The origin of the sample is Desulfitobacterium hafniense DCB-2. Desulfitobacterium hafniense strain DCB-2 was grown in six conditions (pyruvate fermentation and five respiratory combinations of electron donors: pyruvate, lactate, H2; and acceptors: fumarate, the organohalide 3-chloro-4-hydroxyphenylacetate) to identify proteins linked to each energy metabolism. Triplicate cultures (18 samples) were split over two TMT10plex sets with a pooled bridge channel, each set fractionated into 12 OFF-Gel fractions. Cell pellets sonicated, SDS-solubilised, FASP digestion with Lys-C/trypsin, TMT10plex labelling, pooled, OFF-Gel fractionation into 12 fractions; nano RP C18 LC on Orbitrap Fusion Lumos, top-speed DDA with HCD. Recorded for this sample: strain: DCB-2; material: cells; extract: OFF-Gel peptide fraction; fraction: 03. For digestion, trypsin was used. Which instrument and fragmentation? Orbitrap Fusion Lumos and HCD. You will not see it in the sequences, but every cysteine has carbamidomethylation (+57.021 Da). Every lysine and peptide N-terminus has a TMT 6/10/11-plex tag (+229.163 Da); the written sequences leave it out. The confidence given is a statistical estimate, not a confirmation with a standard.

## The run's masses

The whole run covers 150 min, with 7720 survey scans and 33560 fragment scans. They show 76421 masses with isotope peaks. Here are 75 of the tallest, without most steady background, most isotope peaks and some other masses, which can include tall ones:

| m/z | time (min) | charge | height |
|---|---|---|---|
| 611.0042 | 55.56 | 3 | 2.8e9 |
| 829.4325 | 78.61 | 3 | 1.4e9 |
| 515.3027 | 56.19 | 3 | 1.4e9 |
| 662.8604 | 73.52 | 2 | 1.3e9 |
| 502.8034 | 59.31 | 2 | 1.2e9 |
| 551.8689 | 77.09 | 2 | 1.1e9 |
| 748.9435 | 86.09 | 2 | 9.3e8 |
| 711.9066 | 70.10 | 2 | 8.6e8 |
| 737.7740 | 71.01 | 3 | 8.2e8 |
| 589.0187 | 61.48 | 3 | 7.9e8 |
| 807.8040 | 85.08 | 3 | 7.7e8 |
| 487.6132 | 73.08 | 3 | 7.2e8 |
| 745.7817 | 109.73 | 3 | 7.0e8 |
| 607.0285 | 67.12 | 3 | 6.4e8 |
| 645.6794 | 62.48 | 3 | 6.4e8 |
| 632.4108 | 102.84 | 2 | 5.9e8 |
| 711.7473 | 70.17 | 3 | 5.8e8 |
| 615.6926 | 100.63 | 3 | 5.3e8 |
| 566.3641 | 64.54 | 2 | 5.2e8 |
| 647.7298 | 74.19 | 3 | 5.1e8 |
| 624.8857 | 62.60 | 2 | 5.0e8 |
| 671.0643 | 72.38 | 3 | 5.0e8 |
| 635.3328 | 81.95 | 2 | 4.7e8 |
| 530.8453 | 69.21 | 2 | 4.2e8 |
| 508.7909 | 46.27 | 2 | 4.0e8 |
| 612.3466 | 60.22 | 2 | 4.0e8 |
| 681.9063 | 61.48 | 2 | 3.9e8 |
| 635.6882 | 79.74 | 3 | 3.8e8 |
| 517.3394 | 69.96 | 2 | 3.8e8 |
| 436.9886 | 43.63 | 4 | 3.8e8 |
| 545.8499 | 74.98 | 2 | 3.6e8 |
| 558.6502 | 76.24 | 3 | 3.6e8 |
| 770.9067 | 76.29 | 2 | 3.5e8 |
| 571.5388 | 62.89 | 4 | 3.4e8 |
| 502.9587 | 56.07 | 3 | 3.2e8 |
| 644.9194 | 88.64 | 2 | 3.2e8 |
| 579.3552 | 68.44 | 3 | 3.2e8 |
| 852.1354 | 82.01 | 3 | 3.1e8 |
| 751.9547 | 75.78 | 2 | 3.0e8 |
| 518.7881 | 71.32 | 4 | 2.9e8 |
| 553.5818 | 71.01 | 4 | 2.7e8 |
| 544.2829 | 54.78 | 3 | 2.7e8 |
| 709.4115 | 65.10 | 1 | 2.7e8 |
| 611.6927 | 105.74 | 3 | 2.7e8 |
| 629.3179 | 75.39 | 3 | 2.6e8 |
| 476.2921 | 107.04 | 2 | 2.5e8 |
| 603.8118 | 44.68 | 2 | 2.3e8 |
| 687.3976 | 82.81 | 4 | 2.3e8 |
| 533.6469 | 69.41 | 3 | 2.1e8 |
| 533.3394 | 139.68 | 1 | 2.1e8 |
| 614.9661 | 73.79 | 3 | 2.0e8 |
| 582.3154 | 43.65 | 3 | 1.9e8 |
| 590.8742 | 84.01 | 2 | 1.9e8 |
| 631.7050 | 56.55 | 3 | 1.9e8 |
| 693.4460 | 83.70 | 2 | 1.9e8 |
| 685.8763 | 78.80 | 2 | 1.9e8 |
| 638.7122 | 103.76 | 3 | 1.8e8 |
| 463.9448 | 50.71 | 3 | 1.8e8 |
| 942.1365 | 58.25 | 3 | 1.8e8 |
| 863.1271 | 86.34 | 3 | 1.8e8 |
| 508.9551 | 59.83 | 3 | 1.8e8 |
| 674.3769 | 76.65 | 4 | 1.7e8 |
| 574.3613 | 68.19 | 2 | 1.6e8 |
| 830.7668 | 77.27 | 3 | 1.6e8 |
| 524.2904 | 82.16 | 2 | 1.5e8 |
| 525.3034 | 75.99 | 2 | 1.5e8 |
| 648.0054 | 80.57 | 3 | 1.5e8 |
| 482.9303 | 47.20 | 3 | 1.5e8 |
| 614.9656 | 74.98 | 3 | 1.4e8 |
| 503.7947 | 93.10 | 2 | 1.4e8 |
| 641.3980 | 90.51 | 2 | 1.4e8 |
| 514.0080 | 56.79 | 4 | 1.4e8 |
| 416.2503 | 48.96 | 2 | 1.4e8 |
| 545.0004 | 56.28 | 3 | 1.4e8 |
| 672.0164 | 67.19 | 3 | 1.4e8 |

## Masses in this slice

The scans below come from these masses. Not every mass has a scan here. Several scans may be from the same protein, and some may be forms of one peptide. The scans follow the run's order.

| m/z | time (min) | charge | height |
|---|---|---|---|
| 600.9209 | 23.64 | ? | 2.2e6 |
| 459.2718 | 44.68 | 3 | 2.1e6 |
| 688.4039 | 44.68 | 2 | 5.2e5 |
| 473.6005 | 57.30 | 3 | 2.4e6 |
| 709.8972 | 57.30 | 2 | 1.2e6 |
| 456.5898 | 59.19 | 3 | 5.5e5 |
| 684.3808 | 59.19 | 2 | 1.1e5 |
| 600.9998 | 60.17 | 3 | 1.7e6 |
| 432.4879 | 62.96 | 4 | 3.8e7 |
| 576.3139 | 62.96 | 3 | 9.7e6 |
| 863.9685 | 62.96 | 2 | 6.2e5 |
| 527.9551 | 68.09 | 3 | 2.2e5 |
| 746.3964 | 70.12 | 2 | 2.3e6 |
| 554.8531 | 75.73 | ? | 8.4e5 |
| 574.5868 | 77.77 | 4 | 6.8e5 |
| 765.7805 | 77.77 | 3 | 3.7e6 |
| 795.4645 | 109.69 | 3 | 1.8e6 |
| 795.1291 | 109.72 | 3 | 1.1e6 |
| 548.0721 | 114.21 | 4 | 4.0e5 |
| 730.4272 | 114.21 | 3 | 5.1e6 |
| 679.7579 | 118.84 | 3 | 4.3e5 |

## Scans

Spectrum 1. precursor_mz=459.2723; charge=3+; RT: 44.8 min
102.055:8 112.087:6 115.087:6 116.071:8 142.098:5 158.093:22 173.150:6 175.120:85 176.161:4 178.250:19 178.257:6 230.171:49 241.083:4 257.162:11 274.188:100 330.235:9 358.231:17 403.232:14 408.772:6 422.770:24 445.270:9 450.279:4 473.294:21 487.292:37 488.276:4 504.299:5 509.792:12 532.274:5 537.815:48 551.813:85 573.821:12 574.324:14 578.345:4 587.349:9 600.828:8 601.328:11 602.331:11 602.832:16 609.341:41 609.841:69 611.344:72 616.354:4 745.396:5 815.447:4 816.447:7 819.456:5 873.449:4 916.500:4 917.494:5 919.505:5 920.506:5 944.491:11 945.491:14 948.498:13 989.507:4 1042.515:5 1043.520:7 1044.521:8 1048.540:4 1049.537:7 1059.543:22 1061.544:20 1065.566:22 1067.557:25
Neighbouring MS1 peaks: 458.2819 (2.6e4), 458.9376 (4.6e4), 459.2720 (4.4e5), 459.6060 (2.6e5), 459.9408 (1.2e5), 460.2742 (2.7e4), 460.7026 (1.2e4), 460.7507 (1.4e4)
Putative peptide: QEKEEVR
Match probability: 0.95
Peak assignments: y2 274.188, y1 175.120, b5^2+ 551.813, cleaved tag 230.171, b4^2+ 487.292, b3^2+ 422.770, y1-NH3 158.093, b1 358.231, y3 403.232, y6^2+ 509.792, y2-NH3 257.162, a1 330.235, y5^2+ 445.270, imm(E) 102.055, imm(R-NH3) 112.087, int. EKEE 745.396, y4 532.274, int. EKE 616.354

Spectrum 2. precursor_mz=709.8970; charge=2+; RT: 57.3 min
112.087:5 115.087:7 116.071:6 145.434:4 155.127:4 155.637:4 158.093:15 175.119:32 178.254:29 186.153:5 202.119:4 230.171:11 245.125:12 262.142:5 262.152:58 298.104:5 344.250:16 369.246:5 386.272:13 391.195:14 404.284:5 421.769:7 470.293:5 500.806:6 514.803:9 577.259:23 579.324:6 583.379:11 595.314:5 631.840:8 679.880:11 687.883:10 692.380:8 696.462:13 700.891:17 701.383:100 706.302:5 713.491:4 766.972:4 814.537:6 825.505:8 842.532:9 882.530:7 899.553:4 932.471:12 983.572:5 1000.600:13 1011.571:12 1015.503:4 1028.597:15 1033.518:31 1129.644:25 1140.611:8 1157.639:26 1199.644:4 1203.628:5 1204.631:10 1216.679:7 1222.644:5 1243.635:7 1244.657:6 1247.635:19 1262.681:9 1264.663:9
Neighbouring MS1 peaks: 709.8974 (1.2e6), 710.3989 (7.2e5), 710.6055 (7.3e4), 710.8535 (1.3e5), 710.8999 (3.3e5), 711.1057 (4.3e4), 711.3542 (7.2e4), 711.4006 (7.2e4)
Putative peptide: RTLLEGEESR
Match probability: 0.99
Peak assignments: precursor-NH3^2+ 701.383, y2 262.152, y1 175.119, y9 1033.518, b8 1157.639, a8 1129.644, y5 577.259, precursor-H2O^2+ 700.891, y1-NH3 158.093, b7 1028.597, y3 391.195, a7 1000.600, b1 386.272, b4-NH3 696.462, y2-NH3 245.125, b7-NH3 1011.571, y8 932.471, b3-NH3 583.379, cleaved tag 230.171, b5 842.532, b7^2+ 514.803, b8-NH3 1140.611, b5-NH3 825.505, b6-NH3 882.530, b5^2+ 421.769, b8^2+ 579.324, a5 814.537, b2-NH3 470.293, imm(R-NH3) 112.087, y6 706.302, b6 899.553, b4 713.491, y9-H2O 1015.503

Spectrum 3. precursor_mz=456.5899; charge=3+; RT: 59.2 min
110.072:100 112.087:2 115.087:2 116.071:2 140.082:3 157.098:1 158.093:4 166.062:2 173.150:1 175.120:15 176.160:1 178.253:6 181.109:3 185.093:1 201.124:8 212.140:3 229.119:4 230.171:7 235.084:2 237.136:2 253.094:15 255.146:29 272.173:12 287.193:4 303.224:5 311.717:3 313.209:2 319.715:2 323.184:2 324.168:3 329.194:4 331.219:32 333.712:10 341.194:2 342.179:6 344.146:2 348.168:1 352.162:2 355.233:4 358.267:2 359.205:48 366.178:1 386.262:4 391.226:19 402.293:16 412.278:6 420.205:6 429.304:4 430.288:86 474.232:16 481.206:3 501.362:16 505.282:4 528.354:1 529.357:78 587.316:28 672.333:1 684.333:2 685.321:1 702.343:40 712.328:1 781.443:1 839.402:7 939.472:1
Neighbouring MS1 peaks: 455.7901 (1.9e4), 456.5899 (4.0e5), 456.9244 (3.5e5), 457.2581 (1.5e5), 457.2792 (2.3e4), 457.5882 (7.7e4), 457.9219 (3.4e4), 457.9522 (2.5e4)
Putative peptide: TVVHDLDSPR
Match probability: 0.99
Peak assignments: imm(H) 110.072, b2 430.288, b3 529.357, y3 359.205, y6 702.343, b1 331.219, y2-NH3 255.146, y5 587.316, b5^2+ 391.226, a3 501.362, y4 474.232, a2 402.293, y1 175.120, int. HD 253.094, y2 272.173, b4^2+ 333.712, int. DL-CO 201.124, y7 839.402, cleaved tag 230.171, y3-NH3 342.179, b2-H2O 412.278, y7^2+ 420.205, a1 303.224, y1-NH3 158.093, int. DL 229.119, b7^2+ 505.282, int. HDLD 481.206, int. VH 237.136, y6-H2O 684.333, int. DLD 344.146, y3-H2O 341.194, int. VHD 352.162, imm(R-NH3) 112.087, y6-NH3 685.321, int. SP-CO 157.098, b5 781.443, int. SP 185.093, int. HDL 366.178

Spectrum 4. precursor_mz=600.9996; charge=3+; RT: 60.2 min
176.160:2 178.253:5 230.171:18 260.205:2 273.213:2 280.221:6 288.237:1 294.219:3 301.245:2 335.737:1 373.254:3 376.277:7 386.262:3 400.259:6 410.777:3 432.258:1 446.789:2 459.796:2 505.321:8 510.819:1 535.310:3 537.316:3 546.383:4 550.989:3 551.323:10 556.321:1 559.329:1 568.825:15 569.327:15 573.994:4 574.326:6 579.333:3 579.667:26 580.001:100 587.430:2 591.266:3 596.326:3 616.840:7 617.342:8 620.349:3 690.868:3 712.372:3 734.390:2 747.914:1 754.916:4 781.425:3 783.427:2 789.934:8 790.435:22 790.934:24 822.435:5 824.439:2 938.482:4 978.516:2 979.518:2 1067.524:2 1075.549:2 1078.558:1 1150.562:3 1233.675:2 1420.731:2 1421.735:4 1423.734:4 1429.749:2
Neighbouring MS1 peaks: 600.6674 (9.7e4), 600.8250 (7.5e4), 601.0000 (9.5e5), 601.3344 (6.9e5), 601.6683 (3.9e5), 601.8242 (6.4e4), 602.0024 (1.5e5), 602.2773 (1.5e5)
Putative peptide: KM(+15.99)EFGNDEK
Match probability: 0.90
Peak assignments: precursor-CH4SO^3+ 579.667, cleaved tag 230.171, y2 505.321, y1 376.277, y6 938.482, y8-CH4SO 1150.562, y3 620.349, b1^2+ 294.219, y7 1067.524, y4 734.390, b1 587.430, b3^2+ 432.258

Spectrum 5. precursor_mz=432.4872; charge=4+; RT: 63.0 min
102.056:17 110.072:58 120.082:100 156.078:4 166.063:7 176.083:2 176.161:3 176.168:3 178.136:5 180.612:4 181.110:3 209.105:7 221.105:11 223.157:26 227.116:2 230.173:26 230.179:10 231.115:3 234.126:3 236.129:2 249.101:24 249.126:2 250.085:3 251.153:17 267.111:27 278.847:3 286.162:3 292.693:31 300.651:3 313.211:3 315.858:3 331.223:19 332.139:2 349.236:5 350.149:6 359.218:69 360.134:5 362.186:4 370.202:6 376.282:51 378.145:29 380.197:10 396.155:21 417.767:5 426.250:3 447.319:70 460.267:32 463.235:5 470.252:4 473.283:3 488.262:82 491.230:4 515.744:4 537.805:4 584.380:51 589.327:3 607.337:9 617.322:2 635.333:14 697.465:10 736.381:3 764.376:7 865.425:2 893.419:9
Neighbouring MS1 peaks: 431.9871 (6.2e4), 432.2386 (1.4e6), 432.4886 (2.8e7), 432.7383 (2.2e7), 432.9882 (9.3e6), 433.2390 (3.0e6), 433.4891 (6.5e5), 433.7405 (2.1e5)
Putative peptide: EEFEEHIHAK
Match probability: 0.99
Peak assignments: imm(F) 120.082, b2 488.262, y2 447.319, b1 359.218, imm(H) 110.072, y1 376.282, y3 584.380, a2 460.267, y3^2+ 292.693, int. EEH-H2O 378.145, int. EH 267.111, cleaved tag 230.173, int. HI-CO 223.157, int. EH-H2O 249.101, int. EEH 396.155, a1 331.223, imm(E) 102.056, int. HI 251.153, b3 635.333, y4 697.465, int. EHI 380.197, b5 893.419, a3 607.337, b4 764.376, int. HA 209.105, y5^2+ 417.767, y4^2+ 349.236, b2-H2O 470.252, y7-H2O^2+ 537.805, int. EHI-H2O 362.186, b6^2+ 515.744, y5^3+ 278.847, y6-H2O^2+ 473.283, a4 736.381, int. HA-CO 181.110, b3-H2O 617.322, a5 865.425

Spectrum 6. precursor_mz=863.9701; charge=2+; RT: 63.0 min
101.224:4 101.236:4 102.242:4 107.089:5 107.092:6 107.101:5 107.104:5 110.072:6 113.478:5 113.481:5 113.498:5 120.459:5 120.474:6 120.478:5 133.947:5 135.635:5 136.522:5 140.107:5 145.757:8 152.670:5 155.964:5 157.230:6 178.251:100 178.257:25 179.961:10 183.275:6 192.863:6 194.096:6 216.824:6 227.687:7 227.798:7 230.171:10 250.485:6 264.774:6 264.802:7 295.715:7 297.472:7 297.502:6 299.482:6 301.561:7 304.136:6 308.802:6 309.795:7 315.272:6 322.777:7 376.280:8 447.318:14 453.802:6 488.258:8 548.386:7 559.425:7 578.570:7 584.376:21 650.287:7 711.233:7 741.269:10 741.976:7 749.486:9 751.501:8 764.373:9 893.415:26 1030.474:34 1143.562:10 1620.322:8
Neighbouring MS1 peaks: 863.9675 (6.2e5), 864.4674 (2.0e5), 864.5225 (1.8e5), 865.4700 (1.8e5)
The same neutral mass as scan 5, in a different charge state and at about the same time. Shared peaks include that scan's b2, b4, b5, y1, y2 and y3.
Putative peptide: EEFEEHIHAK
Match probability: 0.99
Peak assignments: b6 1030.474, b5 893.415, y3 584.376, y2 447.318, cleaved tag 230.171, b7 1143.562, b4 764.373, y1 376.280, b2 488.258, imm(H) 110.072

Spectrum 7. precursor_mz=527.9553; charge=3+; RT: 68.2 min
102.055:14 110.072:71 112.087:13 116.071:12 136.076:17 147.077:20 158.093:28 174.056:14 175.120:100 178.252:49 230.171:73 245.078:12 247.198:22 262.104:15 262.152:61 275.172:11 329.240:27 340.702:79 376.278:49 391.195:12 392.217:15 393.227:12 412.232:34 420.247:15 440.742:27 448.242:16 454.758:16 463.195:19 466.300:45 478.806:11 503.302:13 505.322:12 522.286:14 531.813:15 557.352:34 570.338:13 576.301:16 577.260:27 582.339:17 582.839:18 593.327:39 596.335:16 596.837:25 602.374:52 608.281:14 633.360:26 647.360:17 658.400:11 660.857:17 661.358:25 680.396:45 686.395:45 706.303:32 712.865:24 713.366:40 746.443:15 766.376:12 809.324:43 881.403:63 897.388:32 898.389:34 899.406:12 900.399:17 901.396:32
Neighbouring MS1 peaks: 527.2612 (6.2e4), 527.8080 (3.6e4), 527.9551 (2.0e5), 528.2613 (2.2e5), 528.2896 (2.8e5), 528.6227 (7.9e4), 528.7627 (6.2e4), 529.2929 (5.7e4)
Compared with scan 2, this peptide measures about 163.06 Da heavier. Recurring here: scan 2's y1, y2, y3, y5 and y6. Moved by the same mass, divided by the ion's charge: scan 2's b5^2+ to 503.302 (b6^2+ here), b7^2+ to 596.335 (b8^2+ here), b8^2+ to 660.857 (b9^2+ here).
Putative peptide: YRTLLEGEESR
Match probability: 0.99
Peak assignments: y1 175.120, cleaved tag 230.171, y2 262.152, y6 706.303, y1-NH3 158.093, y5 577.260, b3-NH3 633.360, b9^2+ 13C 661.358, b9^2+ 660.857, imm(Y) 136.076, b8^2+ 596.335, b7^2+ 531.813, b4-NH3 746.443, imm(E) 102.055, imm(R-NH3) 112.087, b6^2+ 503.302, y3 391.195, b2^2+ 275.172

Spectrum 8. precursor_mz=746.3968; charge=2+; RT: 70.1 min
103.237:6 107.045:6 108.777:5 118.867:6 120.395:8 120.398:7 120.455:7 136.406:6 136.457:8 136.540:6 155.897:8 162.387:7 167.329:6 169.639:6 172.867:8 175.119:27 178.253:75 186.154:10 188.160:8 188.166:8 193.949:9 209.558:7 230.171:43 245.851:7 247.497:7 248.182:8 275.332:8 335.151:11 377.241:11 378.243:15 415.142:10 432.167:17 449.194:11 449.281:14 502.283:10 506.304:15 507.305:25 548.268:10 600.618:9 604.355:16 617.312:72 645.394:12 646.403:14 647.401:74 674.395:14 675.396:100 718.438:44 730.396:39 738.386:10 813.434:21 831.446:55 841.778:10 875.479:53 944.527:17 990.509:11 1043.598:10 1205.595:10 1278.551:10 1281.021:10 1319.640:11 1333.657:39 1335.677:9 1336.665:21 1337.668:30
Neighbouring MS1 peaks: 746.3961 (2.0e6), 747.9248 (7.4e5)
Putative peptide: GNTDITIVNCR
Match probability: 0.99
Peak assignments: b4 617.312, b6 831.446, y7 875.479, cleaved tag 230.171, b5 730.396, y1 175.119, b6-H2O 813.434, y3-NH3 432.167, b7 944.527, y3 449.194, y8 990.509, y2 335.151, y10 1205.595, y4 548.268, b3 502.283, b8 1043.598

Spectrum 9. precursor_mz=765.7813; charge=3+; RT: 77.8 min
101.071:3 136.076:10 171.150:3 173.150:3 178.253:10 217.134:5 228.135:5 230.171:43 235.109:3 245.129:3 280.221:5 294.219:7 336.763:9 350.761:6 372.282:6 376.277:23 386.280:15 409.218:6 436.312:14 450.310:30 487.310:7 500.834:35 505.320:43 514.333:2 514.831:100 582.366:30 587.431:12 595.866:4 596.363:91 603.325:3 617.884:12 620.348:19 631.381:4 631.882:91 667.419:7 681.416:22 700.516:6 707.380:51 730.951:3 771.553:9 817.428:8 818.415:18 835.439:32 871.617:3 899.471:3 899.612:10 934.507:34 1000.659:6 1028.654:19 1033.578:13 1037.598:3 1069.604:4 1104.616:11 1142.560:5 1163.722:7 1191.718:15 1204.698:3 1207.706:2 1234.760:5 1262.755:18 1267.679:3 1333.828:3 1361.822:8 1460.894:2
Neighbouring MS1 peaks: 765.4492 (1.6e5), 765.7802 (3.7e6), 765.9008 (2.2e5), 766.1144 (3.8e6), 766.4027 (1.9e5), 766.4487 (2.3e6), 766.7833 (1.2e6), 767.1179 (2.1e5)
Putative peptide: KLAQEYAVVQSDEK
Match probability: 0.99
Peak assignments: b5^2+ 514.831, b6^2+ 596.363, b7^2+ 631.882, y4 707.380, y2 505.320, cleaved tag 230.171, y6 934.507, y5 835.439, b4^2+ 450.310, y1 376.277, b8^2+ 681.416, b5 1028.654, y3 620.348, b7 1262.755, y5-NH3 818.415, b3^2+ 386.280, b6 1191.718, y7 1033.578, b1 587.431, y8 1104.616, b4 899.612, imm(Y) 136.076, b3 771.553, y5-H2O 817.428, b8 1361.822, b1^2+ 294.219, y2-H2O 487.310, a6 1163.722, y5-H2O^2+ 409.218, b2^2+ 350.761, b2 700.516, a5 1000.659, int. VQ 228.135, a7 1234.760, int. YA 235.109, imm(Q) 101.071, y3-NH3 603.325, b9^2+ 730.951, a4 871.617, y9 1267.679, a8 1333.828, b9 1460.894

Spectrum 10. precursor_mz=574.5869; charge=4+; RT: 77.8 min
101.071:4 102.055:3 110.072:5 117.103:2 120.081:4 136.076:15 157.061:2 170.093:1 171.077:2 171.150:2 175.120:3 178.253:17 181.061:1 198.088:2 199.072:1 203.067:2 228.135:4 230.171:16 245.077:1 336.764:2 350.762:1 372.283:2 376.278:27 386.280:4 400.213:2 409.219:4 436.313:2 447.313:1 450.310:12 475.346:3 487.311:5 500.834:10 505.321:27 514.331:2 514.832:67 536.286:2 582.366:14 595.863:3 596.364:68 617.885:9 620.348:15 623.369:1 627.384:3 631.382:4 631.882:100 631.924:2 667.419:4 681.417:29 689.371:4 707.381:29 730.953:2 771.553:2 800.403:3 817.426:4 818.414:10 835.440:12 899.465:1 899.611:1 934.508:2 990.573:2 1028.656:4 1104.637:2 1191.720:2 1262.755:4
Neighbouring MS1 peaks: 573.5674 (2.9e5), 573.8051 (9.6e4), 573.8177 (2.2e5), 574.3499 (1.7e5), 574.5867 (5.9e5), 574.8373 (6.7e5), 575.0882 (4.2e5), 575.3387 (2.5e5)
Same neutral mass as scan 9, at another charge and at about the same time. Shared peaks include that scan's b8^2+, b9^2+, y1, y2, y3, y4, y5 and y6.
Putative peptide: KLAQEYAVVQSDEK
Match probability: 0.99
Peak assignments: b7^2+ 631.882, b6^2+ 596.364, b5^2+ 514.832, y4 707.381, b8^2+ 681.417, y2 505.321, y1 376.278, cleaved tag 230.171, y3 620.348, imm(Y) 136.076, b4^2+ 450.310, y5 835.440, y5-NH3 818.414, y2-H2O 487.311, b7 1262.755, y5-H2O^2+ 409.219, b3^2+ 386.280, imm(Q) 101.071, y5-H2O 817.426, y4-H2O 689.371, b5 1028.656, int. VQ 228.135, imm(E) 102.055, y6 934.508, int. SD 203.067, b9^2+ 730.953, b3 771.553, b6 1191.720, b2^2+ 350.762, b7-NH3^2+ 623.369, b4 899.611, int. DE 245.077

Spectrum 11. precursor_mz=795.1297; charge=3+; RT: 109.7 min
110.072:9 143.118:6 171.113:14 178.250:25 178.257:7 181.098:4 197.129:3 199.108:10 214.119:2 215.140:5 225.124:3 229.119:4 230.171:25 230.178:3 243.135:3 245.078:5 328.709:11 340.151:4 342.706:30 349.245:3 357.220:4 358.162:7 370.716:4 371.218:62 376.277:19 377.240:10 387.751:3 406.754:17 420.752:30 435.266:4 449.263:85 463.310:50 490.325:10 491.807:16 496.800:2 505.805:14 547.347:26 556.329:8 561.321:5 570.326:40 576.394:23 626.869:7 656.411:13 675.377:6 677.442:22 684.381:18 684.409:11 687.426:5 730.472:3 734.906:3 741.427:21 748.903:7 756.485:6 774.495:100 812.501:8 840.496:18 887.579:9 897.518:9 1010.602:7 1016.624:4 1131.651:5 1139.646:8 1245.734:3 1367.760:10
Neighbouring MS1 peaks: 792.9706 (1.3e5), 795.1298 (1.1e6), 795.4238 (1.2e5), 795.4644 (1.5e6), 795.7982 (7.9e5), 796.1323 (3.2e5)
Putative peptide: FIGHGVGLELDELPTISK
Match probability: 0.99
Peak assignments: y5 774.495, b7^2+ 449.263, b5^2+ 371.218, y2 463.310, b9^2+ 570.326, b6^2+ 420.752, b4^2+ 342.706, b3 547.347, cleaved tag 230.171, y3 576.394, y4 677.442, b5 741.427, y1 376.277, b6 840.496, b11^2+ 684.381, b8^2+ 505.805, int. IG 171.113, a4 656.411, b4 684.409, b1 377.240, int. PT 199.108, b2 490.325, b11 1367.760, b7 897.518, y6 887.579, imm(H) 110.072, a6 812.501, b9 1139.646, int. ELD 358.162, b10^2+ 626.869, b8 1010.602, b12^2+ 748.903, y5-H2O 756.485, b11-H2O^2+ 675.377, int. IG-CO 143.118, b9-H2O^2+ 561.321, int. DE 245.078, y8 1131.651, int. TI 215.140, int. PT-H2O 181.098, int. LD 229.119, int. ELD-H2O 340.151, y7 1016.624, int. LE-H2O 225.124, a1 349.245, int. TI-H2O 197.129, int. LE 243.135, y5^2+ 387.751, int. GVG 214.119, b8-H2O^2+ 496.800

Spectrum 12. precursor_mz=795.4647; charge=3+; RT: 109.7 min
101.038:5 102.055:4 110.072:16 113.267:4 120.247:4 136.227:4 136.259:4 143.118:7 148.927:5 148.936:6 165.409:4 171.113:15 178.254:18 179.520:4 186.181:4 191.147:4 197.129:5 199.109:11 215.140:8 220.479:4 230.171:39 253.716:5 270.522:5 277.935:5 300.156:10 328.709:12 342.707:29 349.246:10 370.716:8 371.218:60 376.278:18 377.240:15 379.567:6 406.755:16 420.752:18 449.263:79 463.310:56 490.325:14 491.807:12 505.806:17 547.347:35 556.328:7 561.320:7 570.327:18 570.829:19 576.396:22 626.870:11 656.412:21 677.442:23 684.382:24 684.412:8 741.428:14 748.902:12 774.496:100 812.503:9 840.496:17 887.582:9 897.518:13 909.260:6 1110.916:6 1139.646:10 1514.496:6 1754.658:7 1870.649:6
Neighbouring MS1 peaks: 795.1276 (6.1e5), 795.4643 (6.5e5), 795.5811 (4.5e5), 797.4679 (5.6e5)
Putative peptide: FIGHGVGLELDELPTISK picked at isotope +1
Match probability: 0.99
Peak assignments: y5 774.496, b7^2+ 449.263, b5^2+ 371.218, y2 463.310, cleaved tag 230.171, b3 547.347, b4^2+ 342.707, b11^2+ 684.382, y4 677.442, y3 576.396, a4 656.412, b9^2+ 13C 570.829, y1 376.278, b9^2+ 570.327, b6^2+ 420.752, b6 840.496, b8^2+ 505.806, imm(H) 110.072, int. IG 171.113, b1 377.240, b2 490.325, b5 741.428, b7 897.518, b12^2+ 748.902, b10^2+ 626.870, int. PT 199.109, int. GLE 300.156, a1 349.246, b9 1139.646, y6 887.582, a6 812.503, b4 684.412, int. TI 215.140, b9-H2O^2+ 561.320, int. IG-CO 143.118, int. TI-H2O 197.129, imm(E) 102.055

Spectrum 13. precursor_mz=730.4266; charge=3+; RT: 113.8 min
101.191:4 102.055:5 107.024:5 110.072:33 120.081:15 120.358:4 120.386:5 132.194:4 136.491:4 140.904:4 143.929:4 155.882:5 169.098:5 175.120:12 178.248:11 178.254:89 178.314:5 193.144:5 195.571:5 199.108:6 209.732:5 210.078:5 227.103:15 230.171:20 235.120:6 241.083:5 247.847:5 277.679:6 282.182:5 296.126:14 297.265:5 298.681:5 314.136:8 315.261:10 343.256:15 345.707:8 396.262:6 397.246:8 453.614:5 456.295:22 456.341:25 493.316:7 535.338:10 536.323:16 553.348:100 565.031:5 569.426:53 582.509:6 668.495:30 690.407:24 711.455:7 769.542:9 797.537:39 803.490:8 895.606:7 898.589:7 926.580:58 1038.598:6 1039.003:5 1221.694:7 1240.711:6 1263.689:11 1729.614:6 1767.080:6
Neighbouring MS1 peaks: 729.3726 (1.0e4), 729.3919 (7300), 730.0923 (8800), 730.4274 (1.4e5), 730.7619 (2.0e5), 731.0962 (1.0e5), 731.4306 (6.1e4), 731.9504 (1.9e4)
Putative peptide: ILLVEEPESFLHPPAIR
Match probability: 0.99
Peak assignments: y5 553.348, b6 926.580, b3 569.426, b5 797.537, imm(H) 110.072, b4 668.495, b2 456.341, y6 690.407, y4 456.295, cleaved tag 230.171, y5-NH3 536.323, b1 343.256, int. EP 227.103, imm(F) 120.081, int. PES-H2O 296.126, y1 175.120, y11 1263.689, a1 315.261, a5 769.542, int. PES 314.136, y6^2+ 345.707, y7 803.490, b9-H2O 1221.694, a6 898.589, int. HP 235.120, int. EP-CO 199.108, imm(E) 102.055, int. PAI 282.182, int. PA 169.098

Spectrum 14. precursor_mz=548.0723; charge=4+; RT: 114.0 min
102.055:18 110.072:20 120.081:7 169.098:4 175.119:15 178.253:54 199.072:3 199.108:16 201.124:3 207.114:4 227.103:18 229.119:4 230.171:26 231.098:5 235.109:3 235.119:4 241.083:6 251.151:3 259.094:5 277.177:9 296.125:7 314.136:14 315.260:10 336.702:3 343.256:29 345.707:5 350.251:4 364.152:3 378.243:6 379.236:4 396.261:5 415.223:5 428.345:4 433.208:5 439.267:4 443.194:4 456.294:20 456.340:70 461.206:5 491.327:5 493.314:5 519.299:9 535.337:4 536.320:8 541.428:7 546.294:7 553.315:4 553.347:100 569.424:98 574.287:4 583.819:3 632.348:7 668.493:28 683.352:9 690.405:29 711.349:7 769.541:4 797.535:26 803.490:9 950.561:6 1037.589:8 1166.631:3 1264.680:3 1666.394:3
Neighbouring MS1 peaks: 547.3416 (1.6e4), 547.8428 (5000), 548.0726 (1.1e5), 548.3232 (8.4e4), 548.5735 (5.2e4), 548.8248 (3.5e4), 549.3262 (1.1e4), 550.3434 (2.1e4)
The same neutral mass as scan 13, at another charge and at about the same time. Recurring here: scan 13's b4, b5, y1, y4, y5, y6, y6^2+ and y7.
Putative peptide: ILLVEEPESFLHPPAIR
Match probability: 0.99
Peak assignments: y5 553.347, b3 569.424, b2 456.340, b1 343.256, y6 690.405, b4 668.493, b5 797.535, cleaved tag 230.171, imm(H) 110.072, y4 456.294, int. EP 227.103, imm(E) 102.055, int. EP-CO 199.108, y1 175.119, int. PES 314.136, a1 315.260, y9^2+ 519.299, y5^2+ 277.177, y7 803.490, y9 1037.589, y5-NH3 536.320, int. PESFLH 711.349, y11^2+ 632.348, a3 541.428, int. PES-H2O 296.125, imm(F) 120.081, int. EE-H2O 241.083, y8 950.561, int. PESF 461.206, y6^2+ 345.707, int. EE 259.094, int. EE-CO 231.098, a2 428.345, int. PA 169.098, int. HP 235.119, int. PESFL 574.287, a5 769.541, y4-NH3 439.267, int. VE 229.119, int. SF-CO 207.114, int. PPAI 379.236, int. SF 235.109, int. VE-CO 201.124, int. LH 251.151, y10 1166.631, y10^2+ 583.819, int. ESF 364.152

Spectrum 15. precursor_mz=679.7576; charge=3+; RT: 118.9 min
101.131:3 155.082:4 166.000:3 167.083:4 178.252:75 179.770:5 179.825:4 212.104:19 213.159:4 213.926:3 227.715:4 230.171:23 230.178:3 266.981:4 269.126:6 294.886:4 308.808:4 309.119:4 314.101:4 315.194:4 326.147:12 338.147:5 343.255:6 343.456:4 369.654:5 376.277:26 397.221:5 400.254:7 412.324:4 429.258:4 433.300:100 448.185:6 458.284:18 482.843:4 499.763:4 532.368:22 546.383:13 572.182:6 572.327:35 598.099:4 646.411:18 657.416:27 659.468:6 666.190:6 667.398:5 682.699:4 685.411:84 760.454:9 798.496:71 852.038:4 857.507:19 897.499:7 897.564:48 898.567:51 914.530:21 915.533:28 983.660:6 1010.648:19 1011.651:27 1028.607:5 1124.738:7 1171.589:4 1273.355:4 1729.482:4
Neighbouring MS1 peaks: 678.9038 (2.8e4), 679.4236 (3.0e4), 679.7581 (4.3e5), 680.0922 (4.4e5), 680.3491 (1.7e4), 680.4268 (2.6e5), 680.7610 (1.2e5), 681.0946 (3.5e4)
Putative peptide: IDNIIVLIGPNNVGK
Match probability: 0.99
Peak assignments: y2 433.300, b4 685.411, b5 798.496, b6 13C 898.567, b6 897.564, b3 572.327, a4 657.416, y1 376.277, cleaved tag 230.171, y3 532.368, y7 914.530, y6 857.507, int. PN 212.104, b7 1010.648, b2 458.284, y4 646.411, int. PNN 326.147, y5 760.454, y7-NH3 897.499, int. GPN 269.126, b1 343.255, b4-H2O 667.398, y6^2+ 429.258, int. GP 155.082, y4-NH3^2+ 315.194, int. IV 213.159

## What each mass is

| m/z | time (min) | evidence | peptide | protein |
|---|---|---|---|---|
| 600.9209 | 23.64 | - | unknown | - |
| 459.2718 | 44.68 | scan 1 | QEKEEVR | ATP-dependent endonuclease of the OLD family-like protein (B8FVQ2) |
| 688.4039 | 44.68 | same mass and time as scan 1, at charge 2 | QEKEEVR | ATP-dependent endonuclease of the OLD family-like protein (B8FVQ2) |
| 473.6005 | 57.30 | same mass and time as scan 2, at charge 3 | RTLLEGEESR | KRT1 of Homo sapiens (or a close relative), a contaminant |
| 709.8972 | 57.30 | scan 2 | RTLLEGEESR | KRT1 of Homo sapiens (or a close relative), a contaminant |
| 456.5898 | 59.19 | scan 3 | TVVHDLDSPR | ATP-dependent endonuclease of the OLD family-like protein (B8FVQ2) |
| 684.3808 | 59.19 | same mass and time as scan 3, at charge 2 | TVVHDLDSPR | ATP-dependent endonuclease of the OLD family-like protein (B8FVQ2) |
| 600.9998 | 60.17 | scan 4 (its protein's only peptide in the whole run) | KM(+15.99)EFGNDEK | Cobalamin synthesis protein P47K (B8FUJ7) (rests on one peptide) |
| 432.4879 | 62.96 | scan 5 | EEFEEHIHAK | NADH dehydrogenase (Quinone) (B8FNS8) |
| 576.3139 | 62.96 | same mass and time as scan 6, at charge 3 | EEFEEHIHAK | NADH dehydrogenase (Quinone) (B8FNS8) |
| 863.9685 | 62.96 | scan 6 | EEFEEHIHAK | NADH dehydrogenase (Quinone) (B8FNS8) |
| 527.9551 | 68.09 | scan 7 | YRTLLEGEESR | KRT1 of Homo sapiens (or a close relative), a contaminant |
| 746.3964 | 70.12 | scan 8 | GNTDITIVNCR | ATP-dependent endonuclease of the OLD family-like protein (B8FVQ2) |
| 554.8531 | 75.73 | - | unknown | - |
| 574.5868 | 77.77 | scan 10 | KLAQEYAVVQSDEK | ATP-dependent endonuclease of the OLD family-like protein (B8FVQ2) |
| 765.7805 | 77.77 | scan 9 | KLAQEYAVVQSDEK | ATP-dependent endonuclease of the OLD family-like protein (B8FVQ2) |
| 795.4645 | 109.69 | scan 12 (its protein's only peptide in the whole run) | FIGHGVGLELDELPTISK picked at isotope +1 | Peptidase M24 (B8FXF9) (rests on one peptide) |
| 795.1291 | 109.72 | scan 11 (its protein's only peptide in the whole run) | FIGHGVGLELDELPTISK | Peptidase M24 (B8FXF9) (rests on one peptide) |
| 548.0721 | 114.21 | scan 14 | ILLVEEPESFLHPPAIR | ATP-dependent endonuclease of the OLD family-like protein (B8FVQ2) |
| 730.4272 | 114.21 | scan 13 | ILLVEEPESFLHPPAIR | ATP-dependent endonuclease of the OLD family-like protein (B8FVQ2) |
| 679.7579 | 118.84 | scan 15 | IDNIIVLIGPNNVGK | ATP-dependent endonuclease of the OLD family-like protein (B8FVQ2) |

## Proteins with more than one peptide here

- Scans 1, 3, 8, 9, 10, 13, 14 and 15: 6 peptides of ATP-dependent endonuclease of the OLD family-like protein (Dhaf_4449, B8FVQ2). These scans cover residues 23-37, 293-309, 410-420, 440-449, 511-517 and 544-557 of its 564 residues.
- Scans 2 and 7: 2 peptides of Keratin, type II cytoskeletal 1 (KRT1, P04264, Homo sapiens), a common contaminant. These scans cover residues 482-492 of its 644 residues.